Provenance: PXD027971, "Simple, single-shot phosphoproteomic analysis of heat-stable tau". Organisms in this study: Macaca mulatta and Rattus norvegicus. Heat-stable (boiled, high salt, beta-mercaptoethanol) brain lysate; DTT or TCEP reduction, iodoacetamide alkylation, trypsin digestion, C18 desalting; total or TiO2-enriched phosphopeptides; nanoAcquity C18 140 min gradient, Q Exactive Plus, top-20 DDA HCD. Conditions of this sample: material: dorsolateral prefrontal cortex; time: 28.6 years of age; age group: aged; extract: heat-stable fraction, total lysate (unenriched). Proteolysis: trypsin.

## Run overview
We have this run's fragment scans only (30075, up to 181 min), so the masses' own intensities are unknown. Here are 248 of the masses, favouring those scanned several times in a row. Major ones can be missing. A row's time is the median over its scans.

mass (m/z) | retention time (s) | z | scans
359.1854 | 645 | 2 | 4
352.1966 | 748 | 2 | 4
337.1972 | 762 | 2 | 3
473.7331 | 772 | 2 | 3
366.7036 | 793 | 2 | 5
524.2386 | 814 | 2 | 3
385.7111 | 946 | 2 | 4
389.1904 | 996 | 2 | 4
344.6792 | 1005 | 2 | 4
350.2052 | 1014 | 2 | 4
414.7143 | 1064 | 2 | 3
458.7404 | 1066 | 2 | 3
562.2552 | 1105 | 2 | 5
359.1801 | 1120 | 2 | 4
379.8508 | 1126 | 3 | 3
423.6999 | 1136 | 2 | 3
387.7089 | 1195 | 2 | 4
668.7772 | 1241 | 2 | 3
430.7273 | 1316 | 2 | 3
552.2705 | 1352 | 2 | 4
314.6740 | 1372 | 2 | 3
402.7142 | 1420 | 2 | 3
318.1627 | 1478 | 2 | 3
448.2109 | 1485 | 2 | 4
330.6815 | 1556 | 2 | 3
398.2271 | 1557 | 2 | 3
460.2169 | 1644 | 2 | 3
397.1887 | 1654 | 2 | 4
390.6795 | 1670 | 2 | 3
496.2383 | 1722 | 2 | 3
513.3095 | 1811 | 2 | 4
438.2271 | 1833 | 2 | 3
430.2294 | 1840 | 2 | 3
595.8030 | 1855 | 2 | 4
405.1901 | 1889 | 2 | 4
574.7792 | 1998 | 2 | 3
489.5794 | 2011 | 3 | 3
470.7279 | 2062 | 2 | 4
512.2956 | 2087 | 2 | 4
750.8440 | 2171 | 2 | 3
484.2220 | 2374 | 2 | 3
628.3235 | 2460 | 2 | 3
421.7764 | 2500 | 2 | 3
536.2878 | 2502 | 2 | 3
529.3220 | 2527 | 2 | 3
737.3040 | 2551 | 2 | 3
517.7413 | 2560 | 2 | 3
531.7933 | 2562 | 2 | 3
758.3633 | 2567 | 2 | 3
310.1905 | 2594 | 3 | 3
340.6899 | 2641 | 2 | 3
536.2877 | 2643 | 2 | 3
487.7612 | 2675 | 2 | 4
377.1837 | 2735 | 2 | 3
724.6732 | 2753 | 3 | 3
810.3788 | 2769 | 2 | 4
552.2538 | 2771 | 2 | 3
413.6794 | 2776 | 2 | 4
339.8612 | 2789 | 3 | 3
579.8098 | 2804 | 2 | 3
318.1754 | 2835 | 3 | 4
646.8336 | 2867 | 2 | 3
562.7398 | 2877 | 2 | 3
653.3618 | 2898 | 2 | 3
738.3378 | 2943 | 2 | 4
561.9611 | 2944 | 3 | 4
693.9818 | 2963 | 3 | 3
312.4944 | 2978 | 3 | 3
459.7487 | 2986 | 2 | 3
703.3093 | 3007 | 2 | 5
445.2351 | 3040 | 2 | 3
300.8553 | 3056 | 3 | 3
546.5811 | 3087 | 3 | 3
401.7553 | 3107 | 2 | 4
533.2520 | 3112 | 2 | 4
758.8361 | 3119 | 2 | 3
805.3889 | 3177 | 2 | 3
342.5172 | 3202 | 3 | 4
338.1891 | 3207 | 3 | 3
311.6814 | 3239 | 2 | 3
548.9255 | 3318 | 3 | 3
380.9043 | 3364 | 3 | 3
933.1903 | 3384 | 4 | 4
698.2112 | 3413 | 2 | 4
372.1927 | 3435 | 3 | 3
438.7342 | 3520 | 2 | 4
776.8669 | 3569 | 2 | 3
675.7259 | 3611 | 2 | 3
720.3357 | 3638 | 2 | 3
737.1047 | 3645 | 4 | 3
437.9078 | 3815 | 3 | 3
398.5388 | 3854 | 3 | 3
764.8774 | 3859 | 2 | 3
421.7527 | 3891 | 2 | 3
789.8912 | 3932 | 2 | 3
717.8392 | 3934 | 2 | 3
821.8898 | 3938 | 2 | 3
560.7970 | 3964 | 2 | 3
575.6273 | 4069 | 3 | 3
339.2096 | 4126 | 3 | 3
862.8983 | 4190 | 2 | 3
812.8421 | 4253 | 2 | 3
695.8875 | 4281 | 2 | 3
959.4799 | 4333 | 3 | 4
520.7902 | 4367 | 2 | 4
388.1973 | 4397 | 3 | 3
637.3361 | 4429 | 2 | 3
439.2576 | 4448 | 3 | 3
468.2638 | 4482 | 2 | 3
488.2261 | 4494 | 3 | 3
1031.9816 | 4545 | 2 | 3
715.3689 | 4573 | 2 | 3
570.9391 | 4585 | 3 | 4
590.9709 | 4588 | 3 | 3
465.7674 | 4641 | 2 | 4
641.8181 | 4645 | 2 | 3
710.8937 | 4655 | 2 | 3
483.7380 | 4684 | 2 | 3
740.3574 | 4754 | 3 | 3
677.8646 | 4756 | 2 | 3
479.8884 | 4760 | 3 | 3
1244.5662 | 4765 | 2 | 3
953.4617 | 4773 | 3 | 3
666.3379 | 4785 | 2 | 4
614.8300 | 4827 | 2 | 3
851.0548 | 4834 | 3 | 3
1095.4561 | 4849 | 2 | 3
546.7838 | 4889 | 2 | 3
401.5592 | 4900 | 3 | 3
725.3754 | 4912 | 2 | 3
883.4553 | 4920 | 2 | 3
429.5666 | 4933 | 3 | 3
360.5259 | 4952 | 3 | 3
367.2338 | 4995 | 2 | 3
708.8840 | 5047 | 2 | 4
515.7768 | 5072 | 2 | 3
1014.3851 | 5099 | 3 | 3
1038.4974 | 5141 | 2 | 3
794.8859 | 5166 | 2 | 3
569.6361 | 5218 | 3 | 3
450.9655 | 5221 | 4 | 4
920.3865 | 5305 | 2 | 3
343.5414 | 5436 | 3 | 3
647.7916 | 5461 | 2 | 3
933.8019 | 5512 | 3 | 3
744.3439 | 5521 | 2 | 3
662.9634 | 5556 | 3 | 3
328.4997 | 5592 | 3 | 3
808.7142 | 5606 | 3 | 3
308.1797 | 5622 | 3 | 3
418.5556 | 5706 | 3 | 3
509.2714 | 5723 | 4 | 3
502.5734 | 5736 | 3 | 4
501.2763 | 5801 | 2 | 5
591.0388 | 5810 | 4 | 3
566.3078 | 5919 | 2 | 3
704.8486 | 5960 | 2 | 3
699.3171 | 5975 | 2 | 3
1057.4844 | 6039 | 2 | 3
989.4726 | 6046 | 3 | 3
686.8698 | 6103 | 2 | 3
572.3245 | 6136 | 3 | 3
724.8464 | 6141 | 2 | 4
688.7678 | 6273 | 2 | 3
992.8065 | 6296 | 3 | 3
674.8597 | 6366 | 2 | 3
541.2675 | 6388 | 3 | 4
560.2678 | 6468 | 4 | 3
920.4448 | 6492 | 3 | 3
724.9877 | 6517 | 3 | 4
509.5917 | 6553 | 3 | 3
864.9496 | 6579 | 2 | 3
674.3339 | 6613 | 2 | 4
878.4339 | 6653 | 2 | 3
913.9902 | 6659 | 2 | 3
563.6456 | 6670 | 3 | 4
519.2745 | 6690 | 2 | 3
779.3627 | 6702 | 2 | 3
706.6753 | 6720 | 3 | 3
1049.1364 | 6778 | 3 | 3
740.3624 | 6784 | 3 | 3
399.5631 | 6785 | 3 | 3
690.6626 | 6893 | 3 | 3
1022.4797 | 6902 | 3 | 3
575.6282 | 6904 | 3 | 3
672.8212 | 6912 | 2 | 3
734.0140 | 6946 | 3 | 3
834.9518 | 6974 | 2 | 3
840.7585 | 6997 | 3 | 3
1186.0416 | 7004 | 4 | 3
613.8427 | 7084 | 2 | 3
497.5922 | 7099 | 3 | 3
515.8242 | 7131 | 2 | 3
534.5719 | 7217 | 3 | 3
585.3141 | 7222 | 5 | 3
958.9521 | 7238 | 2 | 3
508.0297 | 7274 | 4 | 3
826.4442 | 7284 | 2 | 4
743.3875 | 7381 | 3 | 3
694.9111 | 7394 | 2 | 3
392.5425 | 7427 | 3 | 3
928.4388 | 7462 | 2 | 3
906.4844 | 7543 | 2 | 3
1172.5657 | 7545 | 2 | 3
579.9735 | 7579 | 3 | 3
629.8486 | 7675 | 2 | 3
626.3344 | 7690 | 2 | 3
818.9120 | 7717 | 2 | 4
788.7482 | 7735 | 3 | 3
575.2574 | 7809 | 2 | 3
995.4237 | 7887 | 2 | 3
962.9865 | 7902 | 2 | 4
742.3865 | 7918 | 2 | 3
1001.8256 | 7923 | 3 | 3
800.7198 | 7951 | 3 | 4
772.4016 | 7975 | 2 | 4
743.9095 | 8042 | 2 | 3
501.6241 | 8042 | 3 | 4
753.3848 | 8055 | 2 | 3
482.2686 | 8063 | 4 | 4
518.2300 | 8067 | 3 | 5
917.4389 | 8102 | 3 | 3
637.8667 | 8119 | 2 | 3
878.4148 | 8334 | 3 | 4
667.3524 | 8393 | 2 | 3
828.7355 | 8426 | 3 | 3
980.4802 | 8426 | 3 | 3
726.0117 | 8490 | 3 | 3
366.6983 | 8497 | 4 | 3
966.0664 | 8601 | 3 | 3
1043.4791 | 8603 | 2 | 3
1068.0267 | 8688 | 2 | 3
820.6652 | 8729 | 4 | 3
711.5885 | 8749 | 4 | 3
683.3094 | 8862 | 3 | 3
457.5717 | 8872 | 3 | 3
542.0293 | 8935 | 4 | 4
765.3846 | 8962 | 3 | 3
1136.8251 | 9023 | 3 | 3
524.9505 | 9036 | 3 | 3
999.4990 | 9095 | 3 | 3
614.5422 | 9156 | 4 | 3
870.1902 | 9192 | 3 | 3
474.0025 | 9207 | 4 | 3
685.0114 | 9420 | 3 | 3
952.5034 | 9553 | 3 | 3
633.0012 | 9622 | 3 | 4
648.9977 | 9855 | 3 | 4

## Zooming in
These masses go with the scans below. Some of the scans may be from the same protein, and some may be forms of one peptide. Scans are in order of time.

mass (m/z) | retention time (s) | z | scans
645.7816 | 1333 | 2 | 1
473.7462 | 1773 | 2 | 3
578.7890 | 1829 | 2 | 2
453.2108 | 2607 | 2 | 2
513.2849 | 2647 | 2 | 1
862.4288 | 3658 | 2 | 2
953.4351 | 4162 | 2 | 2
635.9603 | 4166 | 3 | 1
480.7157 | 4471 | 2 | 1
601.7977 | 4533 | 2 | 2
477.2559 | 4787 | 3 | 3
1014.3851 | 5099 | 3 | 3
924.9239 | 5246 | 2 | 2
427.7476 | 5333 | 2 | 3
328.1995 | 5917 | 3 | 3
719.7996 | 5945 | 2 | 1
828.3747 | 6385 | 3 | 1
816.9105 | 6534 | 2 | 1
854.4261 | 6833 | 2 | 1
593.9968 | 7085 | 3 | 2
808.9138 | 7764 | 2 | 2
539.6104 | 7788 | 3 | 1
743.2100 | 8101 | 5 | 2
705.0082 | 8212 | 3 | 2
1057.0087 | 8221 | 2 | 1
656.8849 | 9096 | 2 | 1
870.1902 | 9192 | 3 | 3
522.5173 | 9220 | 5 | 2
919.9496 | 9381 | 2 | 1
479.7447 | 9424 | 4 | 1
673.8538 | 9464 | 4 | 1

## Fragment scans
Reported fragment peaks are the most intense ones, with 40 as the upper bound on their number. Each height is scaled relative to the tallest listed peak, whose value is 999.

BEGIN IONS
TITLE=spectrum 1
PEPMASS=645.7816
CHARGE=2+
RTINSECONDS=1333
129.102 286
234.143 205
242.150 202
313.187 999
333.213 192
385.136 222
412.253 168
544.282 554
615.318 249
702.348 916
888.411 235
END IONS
ID: EDGTGESAGGSPAR [very likely]
Fragment annotation: b4-H2O = 385.136; y6 = 544.282; y7 = 615.318; y8 = 702.348; y10 = 888.411

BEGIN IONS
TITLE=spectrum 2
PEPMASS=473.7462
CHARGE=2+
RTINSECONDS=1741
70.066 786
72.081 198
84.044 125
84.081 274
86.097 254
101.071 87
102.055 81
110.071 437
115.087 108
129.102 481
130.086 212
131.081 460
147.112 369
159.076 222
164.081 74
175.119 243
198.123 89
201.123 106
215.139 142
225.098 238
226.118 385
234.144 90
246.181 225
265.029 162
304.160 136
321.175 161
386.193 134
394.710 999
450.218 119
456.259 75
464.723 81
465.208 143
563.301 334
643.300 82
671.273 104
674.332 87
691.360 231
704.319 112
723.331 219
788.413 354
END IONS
ID: SAPQIESSK [near certain]
Fragment annotation: imm. P = 70.066; imm. E-H2O = 84.044; imm. K-NH3 = 84.081; imm. L/I = 86.097; imm. Q = 101.071; imm. E = 102.055; y1-H2O = 129.102; y1-NH3 = 130.086; a2 = 131.081; y1 = 147.112; b2 = 159.076; int(PQ-CO) = 198.123; int(PQ) = 226.118; y2 = 234.144; y3 = 321.175; y7-NH3 2+ = 386.193; y7 2+ = 394.710; y4 = 450.218; y5 = 563.301; y6-NH3 = 674.332; y6 = 691.360; y7 = 788.413

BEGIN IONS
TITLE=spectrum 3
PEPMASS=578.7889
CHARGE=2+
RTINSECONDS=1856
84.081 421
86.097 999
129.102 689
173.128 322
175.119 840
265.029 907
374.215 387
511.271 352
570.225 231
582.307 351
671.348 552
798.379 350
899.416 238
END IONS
ID: LGSTSEAHGAAR [near certain]
Fragment annotation: imm. L/I = 86.097; y1 = 175.119; y4 = 374.215; y5 = 511.271; y6 = 582.307; y8 = 798.379; y9 = 899.416

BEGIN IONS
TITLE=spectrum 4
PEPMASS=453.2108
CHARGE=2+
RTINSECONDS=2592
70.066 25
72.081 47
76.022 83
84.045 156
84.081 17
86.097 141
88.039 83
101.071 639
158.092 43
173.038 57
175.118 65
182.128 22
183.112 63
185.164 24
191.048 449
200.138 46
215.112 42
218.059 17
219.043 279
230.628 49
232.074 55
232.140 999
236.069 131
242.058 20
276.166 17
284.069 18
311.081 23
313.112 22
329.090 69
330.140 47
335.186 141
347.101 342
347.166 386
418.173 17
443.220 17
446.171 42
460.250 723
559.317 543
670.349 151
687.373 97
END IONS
ID: [+42.0106]-SGC[+57.0215]VGEVR [very likely]
Fragment annotation: imm. V = 72.081; imm. E-H2O = 84.045; y1-NH3 = 158.092; y1 = 175.118; y4 2+ = 230.628; b3-H2O = 329.090; b3 = 347.101; a4 = 418.173; y4-NH3 = 443.220; b4 = 446.171; y4 = 460.250; y5 = 559.317

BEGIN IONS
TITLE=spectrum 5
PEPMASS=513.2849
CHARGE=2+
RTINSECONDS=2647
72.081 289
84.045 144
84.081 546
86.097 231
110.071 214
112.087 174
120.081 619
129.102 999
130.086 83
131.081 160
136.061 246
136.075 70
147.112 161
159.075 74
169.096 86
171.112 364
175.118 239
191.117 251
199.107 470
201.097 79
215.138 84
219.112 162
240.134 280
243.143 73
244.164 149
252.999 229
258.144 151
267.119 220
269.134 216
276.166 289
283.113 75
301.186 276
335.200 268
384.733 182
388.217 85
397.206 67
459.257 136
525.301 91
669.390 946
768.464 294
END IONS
ID: ASPTPLASPGK [near certain]
Fragment annotation: imm. K-NH3 = 84.081; imm. L/I = 86.097; y1-H2O = 129.102; y1-NH3 = 130.086; a2 = 131.081; y1 = 147.112; b2 = 159.075; y3 = 301.186; y7 2+ = 335.200; y4 = 388.217; y5 = 459.257; y7 = 669.390

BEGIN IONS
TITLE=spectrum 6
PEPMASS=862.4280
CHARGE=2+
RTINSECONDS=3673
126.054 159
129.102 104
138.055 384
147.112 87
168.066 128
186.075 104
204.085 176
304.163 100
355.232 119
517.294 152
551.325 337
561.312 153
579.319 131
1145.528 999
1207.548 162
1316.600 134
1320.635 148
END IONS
ID: LIQSHPESAEDLQEK [very likely]
Fragment annotation: y1-H2O = 129.102; y1 = 147.112; b3 = 355.232; y4 = 517.294; a5 = 551.325; b5-H2O = 561.312; b5 = 579.319; y10 = 1145.528; b11 = 1207.548; b12 = 1320.635

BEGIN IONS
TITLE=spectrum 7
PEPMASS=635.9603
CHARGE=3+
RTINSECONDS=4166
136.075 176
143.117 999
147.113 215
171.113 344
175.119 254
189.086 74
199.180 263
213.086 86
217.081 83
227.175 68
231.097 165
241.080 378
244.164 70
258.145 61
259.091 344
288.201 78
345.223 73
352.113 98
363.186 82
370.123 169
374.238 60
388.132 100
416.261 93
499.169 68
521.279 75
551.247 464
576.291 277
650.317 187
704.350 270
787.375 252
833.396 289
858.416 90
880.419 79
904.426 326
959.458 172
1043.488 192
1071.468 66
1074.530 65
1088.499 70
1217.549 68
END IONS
ID: TDPSDSQTGLAEQC[+57.0215]AGIR [near certain]
Fragment annotation: y1 = 175.119; a2 = 189.086; b2 = 217.081; y2 = 288.201; y3 = 345.223; y4 = 416.261; y5 = 576.291; y6 = 704.350; y7 = 833.396; y8 = 904.426; y10 = 1074.530
Further peaks fit a co-eluting peptide: AVEEEEEETAHVGMSEK [z=3] - y1 = 147.113; b2 = 171.113; y3 = 363.186; y5 = 551.247; y6 = 650.317; y7 = 787.375; y8 = 858.416; y9 = 959.458; y10 = 1088.499; y11 = 1217.549

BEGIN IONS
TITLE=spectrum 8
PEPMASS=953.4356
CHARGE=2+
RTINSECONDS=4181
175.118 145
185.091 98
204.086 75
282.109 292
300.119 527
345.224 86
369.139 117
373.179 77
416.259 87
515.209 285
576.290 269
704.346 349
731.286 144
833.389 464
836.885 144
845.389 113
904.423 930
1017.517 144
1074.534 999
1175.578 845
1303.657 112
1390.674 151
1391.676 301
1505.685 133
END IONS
The same neutral mass as scan 7, in a different charge state and at about the same time. Shared peaks include scan 7's y1, y3, y4, y5, y6, y7, y8 and y10.
ID: TDPSDSQTGLAEQC[+57.0215]AGIR [near certain]
Fragment annotation: y1 = 175.118; int(PS) = 185.091; int(DPS-H2O) = 282.109; int(DPS) = 300.119; y3 = 345.224; y4 = 416.259; int(PSDSQ) = 515.209; y5 = 576.290; y6 = 704.346; b7 = 731.286; y7 = 833.389; y16-NH3 2+ = 836.885; y16 2+ = 845.389; y8 = 904.423; y9 = 1017.517; y10 = 1074.534; y11 = 1175.578; y12 = 1303.657; y13 = 1390.674; y14 = 1505.685

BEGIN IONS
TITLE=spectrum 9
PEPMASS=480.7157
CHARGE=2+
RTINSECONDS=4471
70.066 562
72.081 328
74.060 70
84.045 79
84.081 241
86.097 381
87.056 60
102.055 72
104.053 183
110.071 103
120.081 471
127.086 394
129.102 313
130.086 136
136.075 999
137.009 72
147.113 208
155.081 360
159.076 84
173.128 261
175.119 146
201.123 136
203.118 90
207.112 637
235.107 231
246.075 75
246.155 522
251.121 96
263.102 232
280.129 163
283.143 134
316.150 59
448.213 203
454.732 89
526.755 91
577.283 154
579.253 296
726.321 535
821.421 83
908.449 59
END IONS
ID: AYFMSDAR [near certain]
Fragment annotation: imm. M = 104.053; imm. F = 120.081; imm. Y = 136.075; y1 = 175.119; a2 = 207.112; b2 = 235.107; y2 = 246.155; y4 = 448.213; y5 = 579.253; y6 = 726.321

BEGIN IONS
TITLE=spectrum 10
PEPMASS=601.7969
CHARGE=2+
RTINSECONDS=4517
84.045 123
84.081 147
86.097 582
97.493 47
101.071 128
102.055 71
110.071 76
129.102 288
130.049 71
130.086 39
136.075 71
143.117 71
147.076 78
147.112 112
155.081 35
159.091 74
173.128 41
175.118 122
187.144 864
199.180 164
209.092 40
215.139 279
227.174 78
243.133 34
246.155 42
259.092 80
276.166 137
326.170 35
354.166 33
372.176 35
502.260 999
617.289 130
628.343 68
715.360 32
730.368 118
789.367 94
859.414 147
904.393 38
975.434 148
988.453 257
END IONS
ID: TLEELDPETR [near certain]
Fragment annotation: imm. E-H2O = 84.045; imm. L/I = 86.097; imm. E = 102.055; y1 = 175.118; a2 = 187.144; b2 = 215.139; int(LE) = 243.133; int(EE) = 259.092; y2 = 276.166; b3-H2O = 326.170; int(LEE-H2O) = 354.166; int(LEE) = 372.176; y4 = 502.260; y5 = 617.289; y6 = 730.368; y7 = 859.414; y8 = 988.453

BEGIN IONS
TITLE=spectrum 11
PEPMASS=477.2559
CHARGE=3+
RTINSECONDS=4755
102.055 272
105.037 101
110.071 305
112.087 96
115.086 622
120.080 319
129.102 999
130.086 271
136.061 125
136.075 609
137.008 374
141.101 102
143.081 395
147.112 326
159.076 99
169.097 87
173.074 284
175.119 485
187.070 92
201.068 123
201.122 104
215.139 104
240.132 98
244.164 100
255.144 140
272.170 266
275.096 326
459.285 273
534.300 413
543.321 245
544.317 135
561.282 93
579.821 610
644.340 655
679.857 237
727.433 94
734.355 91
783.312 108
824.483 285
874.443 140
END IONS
ID: AAEKRPAGDYVPR [near certain]
Fragment annotation: imm. E = 102.055; imm. R-NH3 = 112.087; a2 = 115.086; imm. Y = 136.075; int(PA-CO) = 141.101; b2 = 143.081; int(PA) = 169.097; y1 = 175.119; y2-NH3 = 255.144; y2 = 272.170; y4 = 534.300; y10 2+ = 579.821; y11 2+ = 644.340; y12 2+ = 679.857; y8 = 874.443

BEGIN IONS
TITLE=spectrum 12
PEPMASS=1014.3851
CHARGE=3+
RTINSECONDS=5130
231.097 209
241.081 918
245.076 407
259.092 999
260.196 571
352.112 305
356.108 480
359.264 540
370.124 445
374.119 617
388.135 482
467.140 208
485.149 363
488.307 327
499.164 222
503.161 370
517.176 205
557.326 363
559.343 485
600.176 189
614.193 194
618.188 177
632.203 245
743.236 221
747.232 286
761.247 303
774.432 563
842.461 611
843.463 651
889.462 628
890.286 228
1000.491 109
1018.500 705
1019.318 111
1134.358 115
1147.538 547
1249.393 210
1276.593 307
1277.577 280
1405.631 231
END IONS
ID: EEDEEEEEDDEEEEEEEDSQAEVLK [near certain]
Fragment annotation: a2 = 231.097; b2-H2O = 241.081; int(ED) = 245.076; b2 = 259.092; y2 = 260.196; b3-H2O = 356.108; y3 = 359.264; int(EEE-H2O) = 370.124; b3 = 374.119; int(EEE) = 388.135; b4-H2O = 485.149; y4 = 488.307; b4 = 503.161; int(EEEE) = 517.176; y5 = 559.343; b5-H2O = 614.193; b5 = 632.203; b6-H2O = 743.236; b6 = 761.247; y7 = 774.432; y8 = 889.462; b7 = 890.286; y9-H2O = 1000.491; y9 = 1018.500; b9 = 1134.358; y10 = 1147.538; b10 = 1249.393; y11 = 1276.593; y12 = 1405.631

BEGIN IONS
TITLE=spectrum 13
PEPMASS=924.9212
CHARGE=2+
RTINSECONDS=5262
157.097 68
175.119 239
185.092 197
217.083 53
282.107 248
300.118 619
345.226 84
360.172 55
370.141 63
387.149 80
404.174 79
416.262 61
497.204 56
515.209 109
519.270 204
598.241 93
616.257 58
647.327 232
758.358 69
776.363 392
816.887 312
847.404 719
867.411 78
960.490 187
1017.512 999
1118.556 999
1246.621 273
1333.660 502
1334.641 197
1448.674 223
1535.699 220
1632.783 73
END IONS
Relative to scan 8, this peptide measures about 57.03 Da lighter. Recurring here: scan 8's y1, y3 and y4. Moved by the same mass: scan 8's y5 to 519.270, y6 to 647.327, y7 to 776.363, y8 to 847.404, y9 to 960.490.
ID: TDPSDSQTGLAEQCAGIR [near certain]
Fragment annotation: int(PS-CO) = 157.097; y1 = 175.119; int(PS) = 185.092; b2 = 217.083; int(DPS-H2O) = 282.107; int(DPS) = 300.118; y3 = 345.226; int(PSDS) = 387.149; y4 = 416.262; int(PSDSQ) = 515.209; y5 = 519.270; int(PSDSQT) = 616.257; y6 = 647.327; y7-H2O = 758.358; y7 = 776.363; y16 2+ = 816.887; y8 = 847.404; y9 = 960.490; y10 = 1017.512; y11 = 1118.556; y12 = 1246.621; y13 = 1333.660; y14 = 1448.674; y15 = 1535.699; y16 = 1632.783

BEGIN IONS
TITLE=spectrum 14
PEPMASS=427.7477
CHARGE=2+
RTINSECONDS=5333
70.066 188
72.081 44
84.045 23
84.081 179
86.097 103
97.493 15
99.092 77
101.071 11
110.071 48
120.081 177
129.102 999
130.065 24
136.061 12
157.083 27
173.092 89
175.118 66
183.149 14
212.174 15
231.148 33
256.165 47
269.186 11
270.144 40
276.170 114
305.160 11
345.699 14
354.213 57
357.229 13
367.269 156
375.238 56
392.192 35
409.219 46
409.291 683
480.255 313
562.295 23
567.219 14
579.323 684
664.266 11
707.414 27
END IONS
ID: FKVASFR [near certain]
Fragment annotation: imm. V = 72.081; imm. K-NH3 = 84.081; imm. F = 120.081; y1 = 175.118; b2 = 276.170; y2-NH3 = 305.160; y6-NH3 2+ = 345.699; y6 2+ = 354.213; b3-H2O = 357.229; b3 = 375.238; y3-NH3 = 392.192; y3 = 409.219; y4 = 480.255; y5-NH3 = 562.295; y5 = 579.323; y6 = 707.414

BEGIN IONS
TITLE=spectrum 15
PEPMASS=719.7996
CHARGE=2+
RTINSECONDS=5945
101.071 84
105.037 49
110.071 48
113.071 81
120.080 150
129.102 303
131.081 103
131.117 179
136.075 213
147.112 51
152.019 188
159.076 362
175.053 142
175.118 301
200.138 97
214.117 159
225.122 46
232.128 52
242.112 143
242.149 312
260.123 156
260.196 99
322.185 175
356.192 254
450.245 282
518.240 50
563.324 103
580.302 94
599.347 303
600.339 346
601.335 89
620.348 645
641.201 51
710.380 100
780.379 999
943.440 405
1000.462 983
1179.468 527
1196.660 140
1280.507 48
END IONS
ID: not identified

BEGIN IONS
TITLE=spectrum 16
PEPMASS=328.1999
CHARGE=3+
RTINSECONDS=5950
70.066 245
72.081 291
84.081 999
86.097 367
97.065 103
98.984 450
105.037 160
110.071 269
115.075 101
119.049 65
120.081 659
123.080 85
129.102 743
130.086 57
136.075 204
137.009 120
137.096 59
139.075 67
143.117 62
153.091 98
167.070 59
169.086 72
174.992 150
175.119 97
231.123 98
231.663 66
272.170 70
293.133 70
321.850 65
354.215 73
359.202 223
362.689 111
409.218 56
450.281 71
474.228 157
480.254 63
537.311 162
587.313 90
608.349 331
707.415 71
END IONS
Compared with scan 14, the neutral mass is about 128.10 Da heavier. Moved by the same mass: scan 14's y3 to 537.311 (y4 here), y4 to 608.349 (y5 here), y5 to 707.415 (y6 here).
ID: FKVASFRK [near certain]
Fragment annotation: imm. V = 72.081; imm. K-NH3 = 84.081; imm. F = 120.081; y1-H2O = 129.102; y1-NH3 = 130.086; y6 2+ = 354.215; y3 = 450.281; y4 = 537.311; y5 = 608.349; y6 = 707.415

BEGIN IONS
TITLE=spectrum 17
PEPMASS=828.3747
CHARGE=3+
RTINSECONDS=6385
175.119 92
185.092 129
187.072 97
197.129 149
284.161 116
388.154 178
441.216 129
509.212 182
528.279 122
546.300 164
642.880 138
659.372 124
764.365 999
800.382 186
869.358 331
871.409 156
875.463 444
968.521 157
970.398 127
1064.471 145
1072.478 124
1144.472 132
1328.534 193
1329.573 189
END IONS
ID: DALGDSLQAPVSPSSSTSSWC[+57.0215]SSR at M+1 [very likely]
Fragment annotation: y1 = 175.119; b2 = 187.072; int(PVS) = 284.161; y4 = 509.212; b8 = 800.382; y7 = 869.358; b9 = 871.409; y8 = 970.398; y10 = 1144.472; y12 = 1328.534

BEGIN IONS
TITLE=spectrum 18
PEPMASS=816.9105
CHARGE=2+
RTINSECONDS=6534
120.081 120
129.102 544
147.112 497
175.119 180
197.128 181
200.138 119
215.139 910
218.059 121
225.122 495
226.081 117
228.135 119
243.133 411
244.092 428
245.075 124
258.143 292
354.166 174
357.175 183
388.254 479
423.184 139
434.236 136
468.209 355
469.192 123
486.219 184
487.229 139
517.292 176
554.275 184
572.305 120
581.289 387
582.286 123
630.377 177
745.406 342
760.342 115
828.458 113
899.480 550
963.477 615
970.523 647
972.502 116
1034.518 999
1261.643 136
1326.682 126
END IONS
ID: ELENLAAM[+15.9949]DLELQK [near certain]
Fragment annotation: y1-H2O = 129.102; y1 = 147.112; int(NL-CO) = 200.138; a2 = 215.139; b2-H2O = 225.122; int(EN-H2O) = 226.081; int(NL) = 228.135; b2 = 243.133; int(EN) = 244.092; y2-NH3 = 258.143; b3-H2O = 354.166; int(LEN) = 357.175; y3 = 388.254; b4-H2O = 468.209; b4-NH3 = 469.192; b4 = 486.219; y4 = 517.292; b5-H2O = 581.289; y5 = 630.377; y6 = 745.406; y8-CH4SO = 899.480; y8 = 963.477; y9-CH4SO = 970.523; y9 = 1034.518; y11 = 1261.643; y12-CH4SO = 1326.682

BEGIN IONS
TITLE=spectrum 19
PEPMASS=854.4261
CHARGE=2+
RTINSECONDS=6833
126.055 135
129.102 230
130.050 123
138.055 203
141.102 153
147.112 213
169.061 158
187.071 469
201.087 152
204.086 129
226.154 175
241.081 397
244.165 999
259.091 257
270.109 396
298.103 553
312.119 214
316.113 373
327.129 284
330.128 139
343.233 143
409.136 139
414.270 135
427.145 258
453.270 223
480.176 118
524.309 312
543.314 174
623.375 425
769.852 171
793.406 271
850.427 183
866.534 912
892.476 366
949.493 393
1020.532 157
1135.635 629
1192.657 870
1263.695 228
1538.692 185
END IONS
ID: EGEEAGPGDPLLEAVPK [near certain]
Fragment annotation: y1-H2O = 129.102; y1 = 147.112; b2-H2O = 169.061; b2 = 187.071; int(EA) = 201.087; y2-H2O = 226.154; int(EE-H2O) = 241.081; y2 = 244.165; int(EE) = 259.091; int(PGD) = 270.109; b3-H2O = 298.103; int(EEA-H2O) = 312.119; b3 = 316.113; int(GPGD) = 327.129; int(EEA) = 330.128; y3 = 343.233; y4 = 414.270; b4-H2O = 427.145; int(PLLE) = 453.270; int(PLLEA) = 524.309; y5 = 543.314; int(PLLEAV) = 623.375; y8 = 866.534; y11 = 1135.635; y12 = 1192.657; y13 = 1263.695

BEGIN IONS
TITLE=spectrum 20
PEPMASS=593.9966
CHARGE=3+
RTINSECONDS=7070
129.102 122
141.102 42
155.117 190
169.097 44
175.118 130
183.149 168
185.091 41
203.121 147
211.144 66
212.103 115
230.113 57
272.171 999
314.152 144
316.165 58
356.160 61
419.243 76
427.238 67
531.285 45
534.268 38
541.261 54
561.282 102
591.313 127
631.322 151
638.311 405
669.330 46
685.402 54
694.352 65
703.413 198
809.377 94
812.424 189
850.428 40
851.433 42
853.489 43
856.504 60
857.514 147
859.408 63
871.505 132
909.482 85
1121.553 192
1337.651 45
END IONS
ID: KIQFSVPAPPSQLDPR [very likely]
Fragment annotation: y1 = 175.118; y2 = 272.171; int(PPSQLD) = 638.311; b6-H2O = 685.402; b6 = 703.413; y7 = 812.424; b8-H2O = 853.489; b8 = 871.505; y8 = 909.482
Further peaks fit a co-eluting peptide: NPEISHMLNNPDIMR [z=3] - b2 = 212.103; y3 = 419.243; y4 = 534.268; b5 = 541.261; y5 = 631.322; y7 = 859.408

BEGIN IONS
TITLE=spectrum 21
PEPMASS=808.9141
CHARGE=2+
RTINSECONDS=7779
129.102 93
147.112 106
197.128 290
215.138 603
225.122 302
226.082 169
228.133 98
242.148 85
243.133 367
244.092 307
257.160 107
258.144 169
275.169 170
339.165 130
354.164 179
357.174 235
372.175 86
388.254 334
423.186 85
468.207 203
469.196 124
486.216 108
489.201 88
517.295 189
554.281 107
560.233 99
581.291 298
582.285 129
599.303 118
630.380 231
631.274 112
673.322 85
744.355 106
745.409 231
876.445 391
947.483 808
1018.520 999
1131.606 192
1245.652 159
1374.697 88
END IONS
Against scan 18, the neutral mass is about 15.99 Da lighter. Shared peaks include scan 18's b2, b4, y1, y3, y4, y5 and y6. Moved by the same mass: that scan's y8 to 947.483, y9 to 1018.520, y11 to 1245.652.
ID: ELENLAAMDLELQK [near certain]
Fragment annotation: y1-H2O = 129.102; y1 = 147.112; a2 = 215.138; b2-H2O = 225.122; int(EN-H2O) = 226.082; int(NL) = 228.133; int(LQ) = 242.148; b2 = 243.133; int(EN) = 244.092; y2-H2O = 257.160; y2-NH3 = 258.144; y2 = 275.169; int(LEN-H2O) = 339.165; b3-H2O = 354.164; int(LEN) = 357.174; b3 = 372.175; y3 = 388.254; b4-H2O = 468.207; b4-NH3 = 469.196; b4 = 486.216; int(MDLE) = 489.201; y4 = 517.295; b5-H2O = 581.291; b5 = 599.303; y5 = 630.380; y6 = 745.409; y7 = 876.445; y8 = 947.483; y9 = 1018.520; y10 = 1131.606; y11 = 1245.652; y12 = 1374.697

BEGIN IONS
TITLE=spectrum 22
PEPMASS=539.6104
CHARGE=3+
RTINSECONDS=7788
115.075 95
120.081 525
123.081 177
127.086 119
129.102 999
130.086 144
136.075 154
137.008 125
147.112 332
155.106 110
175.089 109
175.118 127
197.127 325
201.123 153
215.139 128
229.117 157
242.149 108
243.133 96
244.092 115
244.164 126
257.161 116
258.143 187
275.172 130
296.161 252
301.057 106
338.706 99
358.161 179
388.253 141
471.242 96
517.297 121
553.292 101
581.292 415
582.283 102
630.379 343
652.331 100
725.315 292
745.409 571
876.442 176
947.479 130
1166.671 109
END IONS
Same neutral mass as scan 21, at another charge and at about the same time. The peaks in common include that scan's y1, y2, y3, y4, y5, y6, y7 and y8.
ID: ELENLAAMDLELQK [near certain]
Fragment annotation: y1-H2O = 129.102; y1-NH3 = 130.086; y1 = 147.112; a2 = 215.139; b2 = 243.133; y2-H2O = 257.161; y2-NH3 = 258.143; y2 = 275.172; int(DLE) = 358.161; y3 = 388.253; int(DLEL) = 471.242; y4 = 517.297; b5-H2O = 581.292; b5-NH3 = 582.283; y5 = 630.379; b6-H2O = 652.331; y6 = 745.409; y7 = 876.442; y8 = 947.479

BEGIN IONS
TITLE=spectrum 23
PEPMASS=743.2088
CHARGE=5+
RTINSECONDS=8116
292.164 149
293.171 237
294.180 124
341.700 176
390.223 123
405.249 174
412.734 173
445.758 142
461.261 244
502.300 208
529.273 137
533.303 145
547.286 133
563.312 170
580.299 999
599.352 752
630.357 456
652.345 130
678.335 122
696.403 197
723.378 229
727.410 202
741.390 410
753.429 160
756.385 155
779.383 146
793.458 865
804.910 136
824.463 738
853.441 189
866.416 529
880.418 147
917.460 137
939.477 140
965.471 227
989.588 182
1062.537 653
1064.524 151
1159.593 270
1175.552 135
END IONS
ID: PVPPPPPPPLPPPPPPLGAPPPPPPSAPPVSTDTSSLR [very likely]
Fragment annotation: int(PPP) = 292.164; b3 = 294.180; int(PPPL) = 405.249; int(PPPPL) = 502.300; int(PPPLGA) = 533.303; int(PPPPSA) = 547.286; y5 = 563.312; y11 2+ = 580.299; int(PPPPPL) = 599.352; y6 = 678.335; y15 2+ = 756.385; y7 = 779.383; y16 2+ = 804.910; y17 2+ = 853.441; y8 = 866.416; b10 = 989.588; y10 = 1062.537; y11 = 1159.593

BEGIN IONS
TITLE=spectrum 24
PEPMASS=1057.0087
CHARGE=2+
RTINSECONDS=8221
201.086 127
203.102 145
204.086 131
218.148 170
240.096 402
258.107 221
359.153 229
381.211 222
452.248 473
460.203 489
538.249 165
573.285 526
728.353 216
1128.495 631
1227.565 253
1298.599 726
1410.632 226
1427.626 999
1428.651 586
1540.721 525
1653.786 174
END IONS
ID: TTEQLIEAVNNGDFEAYAK [near certain]
Fragment annotation: int(EA) = 201.086; b2 = 203.102; y2 = 218.148; int(EQ-H2O) = 240.096; int(EQ) = 258.107; int(TEQ) = 359.153; y3 = 381.211; y4 = 452.248; b4 = 460.203; b5 = 573.285; y6 = 728.353; y10 = 1128.495; y11 = 1227.565; y12 = 1298.599; y13-NH3 = 1410.632; y13 = 1427.626; y14 = 1540.721; y15 = 1653.786

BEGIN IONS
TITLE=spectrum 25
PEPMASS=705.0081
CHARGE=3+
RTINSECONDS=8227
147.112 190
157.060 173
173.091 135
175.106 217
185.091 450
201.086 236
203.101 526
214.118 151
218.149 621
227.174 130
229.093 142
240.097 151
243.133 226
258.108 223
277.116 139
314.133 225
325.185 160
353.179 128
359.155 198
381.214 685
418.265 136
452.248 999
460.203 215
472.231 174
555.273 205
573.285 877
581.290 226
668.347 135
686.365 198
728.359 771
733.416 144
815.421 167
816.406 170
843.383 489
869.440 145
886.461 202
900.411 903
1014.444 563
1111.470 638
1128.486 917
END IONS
Same neutral mass as scan 24, at another charge and at about the same time. The peaks in common include scan 24's b2, b4, b5, y2, y3, y4, y6 and y10.
ID: TTEQLIEAVNNGDFEAYAK [near certain]
Fragment annotation: y1 = 147.112; int(EA-CO) = 173.091; a2 = 175.106; b2-H2O = 185.091; int(EA) = 201.086; b2 = 203.101; int(VN) = 214.118; y2 = 218.149; int(LI) = 227.174; int(NN) = 229.093; int(EQ-H2O) = 240.097; int(IE) = 243.133; int(EQ) = 258.108; int(FE) = 277.116; b3-H2O = 314.133; int(TEQ) = 359.155; y3 = 381.214; y4 = 452.248; b4 = 460.203; b5-H2O = 555.273; b5 = 573.285; y5 = 581.290; b6 = 686.365; y6 = 728.359; b7 = 815.421; y7 = 843.383; b8 = 886.461; y8 = 900.411; y9 = 1014.444; y10-NH3 = 1111.470; y10 = 1128.486

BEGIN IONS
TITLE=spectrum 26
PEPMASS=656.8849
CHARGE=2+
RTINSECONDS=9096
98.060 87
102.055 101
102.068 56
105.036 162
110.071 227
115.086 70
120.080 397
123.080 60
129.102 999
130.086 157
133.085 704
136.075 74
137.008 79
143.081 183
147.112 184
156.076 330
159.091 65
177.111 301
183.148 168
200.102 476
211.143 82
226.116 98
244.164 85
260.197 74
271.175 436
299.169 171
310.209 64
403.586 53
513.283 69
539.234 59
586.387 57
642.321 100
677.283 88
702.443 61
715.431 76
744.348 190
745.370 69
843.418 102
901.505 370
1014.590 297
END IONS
ID: AAGVIWENVLLK [near certain]
Fragment annotation: imm. E = 102.055; a2 = 115.086; y1-H2O = 129.102; y1-NH3 = 130.086; b2 = 143.081; y1 = 147.112; imm. W = 159.091; b3 = 200.102; y2 = 260.197; a4 = 271.175; b4 = 299.169; y5 = 586.387; y6 = 715.431; y7 = 901.505; y8 = 1014.590

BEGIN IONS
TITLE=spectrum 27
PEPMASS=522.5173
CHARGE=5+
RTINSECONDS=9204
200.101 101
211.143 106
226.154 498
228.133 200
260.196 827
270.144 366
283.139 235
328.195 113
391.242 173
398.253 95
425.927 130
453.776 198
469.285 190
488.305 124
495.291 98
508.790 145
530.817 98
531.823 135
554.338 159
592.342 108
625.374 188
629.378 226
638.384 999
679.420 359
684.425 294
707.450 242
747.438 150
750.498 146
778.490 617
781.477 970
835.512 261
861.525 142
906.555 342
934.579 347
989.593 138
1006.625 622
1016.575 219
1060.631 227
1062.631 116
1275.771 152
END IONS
ID: GVAGALRPLVQATVPATPKPPVLDLK [near certain]
Fragment annotation: int(QA) = 200.101; int(PL) = 211.143; int(PK) = 226.154; b3 = 228.133; y2 = 260.196; int(PAT) = 270.144; y7 2+ = 391.242; y12 3+ = 425.927; y4 = 488.305; int(PATPK) = 495.291; b11 2+ = 531.823; y10 2+ = 554.338; int(PATPKP) = 592.342; b7 = 625.374; y12-H2O 2+ = 629.378; y12 2+ = 638.384; y6 = 684.425; y7 = 781.477; b9 = 835.512; b10 = 934.579; y9-NH3 = 989.593; y9 = 1006.625; b11 = 1062.631; y12 = 1275.771

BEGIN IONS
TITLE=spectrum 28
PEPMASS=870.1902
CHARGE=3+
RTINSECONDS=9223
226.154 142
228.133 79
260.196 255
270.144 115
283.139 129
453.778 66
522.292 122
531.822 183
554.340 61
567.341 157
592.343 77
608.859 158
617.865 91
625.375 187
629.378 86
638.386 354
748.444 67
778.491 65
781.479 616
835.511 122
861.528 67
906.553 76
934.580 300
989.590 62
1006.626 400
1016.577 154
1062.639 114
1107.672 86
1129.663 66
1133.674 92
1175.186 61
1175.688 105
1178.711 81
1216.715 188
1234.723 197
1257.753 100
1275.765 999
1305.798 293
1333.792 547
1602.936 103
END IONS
Same neutral mass as scan 27, at another charge and at about the same time. Shared peaks include that scan's b11, b11 2+, y2, y7, y9, y10 2+, y12 and y12 2+.
ID: GVAGALRPLVQATVPATPKPPVLDLK [near certain]
Fragment annotation: int(PK) = 226.154; b3 = 228.133; y2 = 260.196; int(PAT) = 270.144; int(PPVLD) = 522.292; b11 2+ = 531.822; y10 2+ = 554.340; b12 2+ = 567.341; int(PATPKP) = 592.343; b13-H2O 2+ = 608.859; b13 2+ = 617.865; b7 = 625.375; y12-H2O 2+ = 629.378; y12 2+ = 638.386; y7 = 781.479; b9 = 835.511; b10 = 934.580; y9 = 1006.626; b11 = 1062.639; y10 = 1107.672; b12 = 1133.674; b24 2+ = 1175.186; b24 2+ isotope = 1175.688; y11 = 1178.711; b13-H2O = 1216.715; b13 = 1234.723; y12-H2O = 1257.753; y12 = 1275.765; a14 = 1305.798; b14 = 1333.792; b17 = 1602.936

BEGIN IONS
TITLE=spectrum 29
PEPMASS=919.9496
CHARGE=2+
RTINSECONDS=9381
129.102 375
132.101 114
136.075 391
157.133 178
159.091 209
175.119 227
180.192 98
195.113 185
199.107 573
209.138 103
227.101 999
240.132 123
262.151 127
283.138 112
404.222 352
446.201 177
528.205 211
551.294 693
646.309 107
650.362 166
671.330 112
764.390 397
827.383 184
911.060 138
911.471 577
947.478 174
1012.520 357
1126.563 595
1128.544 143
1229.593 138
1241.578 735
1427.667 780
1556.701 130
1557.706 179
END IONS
ID: ALPEWDNTFNVFAASR at M+1 [near certain]
Fragment annotation: a2 = 157.133; imm. W = 159.091; y1 = 175.119; int(PE-CO) = 199.107; int(PE) = 227.101; y2 = 262.151; y4 = 404.222; int(PEWD) = 528.205; y5 = 551.294; y6 = 650.362; y14 2+ = 827.383; y8 = 911.471; y9 = 1012.520; y10 = 1126.563; y11 = 1241.578; y12 = 1427.667; y13 = 1556.701; y13 isotope = 1557.706

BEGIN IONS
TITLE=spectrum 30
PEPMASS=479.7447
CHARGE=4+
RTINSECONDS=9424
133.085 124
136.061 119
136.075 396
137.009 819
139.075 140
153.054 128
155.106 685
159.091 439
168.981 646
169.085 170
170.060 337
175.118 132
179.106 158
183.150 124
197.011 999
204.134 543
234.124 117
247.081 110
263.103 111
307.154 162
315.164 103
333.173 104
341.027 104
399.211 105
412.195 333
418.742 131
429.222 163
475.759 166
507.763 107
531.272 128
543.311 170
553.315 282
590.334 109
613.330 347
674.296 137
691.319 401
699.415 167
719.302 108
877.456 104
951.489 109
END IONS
ID: KWNFDFQNHRPLEGK [near certain]
Fragment annotation: imm. W = 159.091; y2 = 204.134; y3-H2O = 315.164; y3 = 333.173; b3-NH3 = 412.195; y7 2+ = 418.742; b3 = 429.222; y8 2+ = 475.759; y9-NH3 2+ = 531.272; y5 = 543.311; y10 2+ = 613.330; b5-NH3 = 674.296; b5 = 691.319; y6 = 699.415

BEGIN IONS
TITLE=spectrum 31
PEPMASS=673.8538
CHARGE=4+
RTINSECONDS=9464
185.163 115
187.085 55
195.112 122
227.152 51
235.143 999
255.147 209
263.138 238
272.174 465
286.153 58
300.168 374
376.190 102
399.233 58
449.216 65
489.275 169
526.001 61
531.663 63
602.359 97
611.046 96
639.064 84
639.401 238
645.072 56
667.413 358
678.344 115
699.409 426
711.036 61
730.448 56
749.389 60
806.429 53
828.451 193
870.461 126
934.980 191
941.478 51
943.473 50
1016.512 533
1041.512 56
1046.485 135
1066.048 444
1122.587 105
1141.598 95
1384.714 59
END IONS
ID: YVWLVYEQARPLKCDEPILSNR [near certain]
Fragment annotation: a2 = 235.143; b2 = 263.138; int(WL-CO) = 272.174; int(VW) = 286.153; int(WL) = 300.168; y3 = 376.190; int(VWL) = 399.233; b3 = 449.216; y4 = 489.275; y5 = 602.359; y6 = 699.409; y18 3+ = 711.036; y14 2+ = 806.429; y7 = 828.451; y15 2+ = 870.461; y16 2+ = 934.980; y8 = 943.473; y17 2+ = 1016.512; y9 = 1046.485; y18 2+ = 1066.048; y19 2+ = 1122.587; y12 = 1384.714

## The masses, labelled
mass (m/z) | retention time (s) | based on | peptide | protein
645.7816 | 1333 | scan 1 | EDGTGESAGGSPAR | Syntaphilin (G7N2Q8)
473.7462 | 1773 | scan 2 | SAPQIESSK | WIPF3
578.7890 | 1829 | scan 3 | LGSTSEAHGAAR | WIPF3
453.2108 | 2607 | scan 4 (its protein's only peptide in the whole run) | [+42.0106]-SGC[+57.0215]VGEVR | Uncharacterized protein (A0A5F8AB57) (rests on one peptide)
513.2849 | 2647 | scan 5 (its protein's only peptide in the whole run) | ASPTPLASPGK | RAB11FIP5 (rests on one peptide)
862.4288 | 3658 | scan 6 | LIQSHPESAEDLQEK | SPTAN1
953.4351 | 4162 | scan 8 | TDPSDSQTGLAEQC[+57.0215]AGIR | CDKN1B
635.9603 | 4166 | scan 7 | TDPSDSQTGLAEQC[+57.0215]AGIR | CDKN1B
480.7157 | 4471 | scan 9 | AYFMSDAR | CHGB
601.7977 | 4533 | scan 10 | TLEELDPETR | MRPL54
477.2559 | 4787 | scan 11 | AAEKRPAGDYVPR | TCEAL6
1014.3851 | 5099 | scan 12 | EEDEEEEEDDEEEEEEEDSQAEVLK | PPP1R1B
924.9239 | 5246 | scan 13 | TDPSDSQTGLAEQCAGIR | CDKN1B
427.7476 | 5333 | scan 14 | FKVASFR | PEBP1
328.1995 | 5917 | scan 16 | FKVASFRK | PEBP1
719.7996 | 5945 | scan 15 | unknown | -
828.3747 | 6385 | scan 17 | DALGDSLQAPVSPSSSTSSWC[+57.0215]SSR at M+1 | PALM2AKAP2
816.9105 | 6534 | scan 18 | ELENLAAM[+15.9949]DLELQK | CHGB
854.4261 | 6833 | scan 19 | EGEEAGPGDPLLEAVPK | CDC37
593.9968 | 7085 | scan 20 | KIQFSVPAPPSQLDPR | PPP1R1B
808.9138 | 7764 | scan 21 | ELENLAAMDLELQK | CHGB
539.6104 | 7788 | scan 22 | ELENLAAMDLELQK | CHGB
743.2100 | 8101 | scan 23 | PVPPPPPPPLPPPPPPLGAPPPPPPSAPPVSTDTSSLR | WIPF3
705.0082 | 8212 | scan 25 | TTEQLIEAVNNGDFEAYAK | CAMK2B
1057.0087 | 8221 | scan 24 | TTEQLIEAVNNGDFEAYAK | CAMK2B
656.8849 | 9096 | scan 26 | AAGVIWENVLLK | a variant or close relative of PALM2AKAP2
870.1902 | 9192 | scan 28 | GVAGALRPLVQATVPATPKPPVLDLK | Cytochrome b-c1 complex subunit Rieske, mitochondrial (G7NLE4)
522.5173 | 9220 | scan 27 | GVAGALRPLVQATVPATPKPPVLDLK | Cytochrome b-c1 complex subunit Rieske, mitochondrial (G7NLE4)
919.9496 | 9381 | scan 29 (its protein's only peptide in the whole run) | ALPEWDNTFNVFAASR at M+1 | RAB11FIP5 (rests on one peptide)
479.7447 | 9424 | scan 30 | KWNFDFQNHRPLEGK | CDKN1B
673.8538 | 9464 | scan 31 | YVWLVYEQARPLKCDEPILSNR | PEBP1

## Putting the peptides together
- Scans 2, 3 and 23: 3 peptides of WAS/WASL interacting protein family member 3 (WIPF3, A0A1D5RB54). These scans cover residues 2-39, 69-77 and 152-163 of its 483 residues.
- Scans 5 and 29: 2 peptides of Rab11 family-interacting protein 5 (RAB11FIP5, F7AFF0). These scans cover residues 527-553 of its 1211 residues.
- Scans 7, 8, 13 and 30: 2 peptides of Cyclin-dependent kinase inhibitor 1B (CDKN1B, A0A1D5RC88). These scans cover residues 59-73 and 135-152 of its 198 residues.
- Scans 9, 18, 21 and 22: 2 peptides of Secretogranin-1 (CHGB, A0A5F8A667). These scans cover residues 481-488 and 708-721 of its 730 residues.
- Scans 12 and 20: 2 peptides of Protein phosphatase 1 regulatory subunit 1B (PPP1R1B, F7CTZ0). These scans cover residues 8-23 and 119-143 of its 225 residues.
- Scans 14, 16 and 31: 3 peptides of Phosphatidylethanolamine-binding protein 1 (PEBP1, A0A1D5QFC1). These scans cover residues 209-230 and 238-245 of its 276 residues.
- Scans 17 and 26: 2 peptides of PALM2 and AKAP2 fusion (PALM2AKAP2, F7C0F7) or of its close relatives.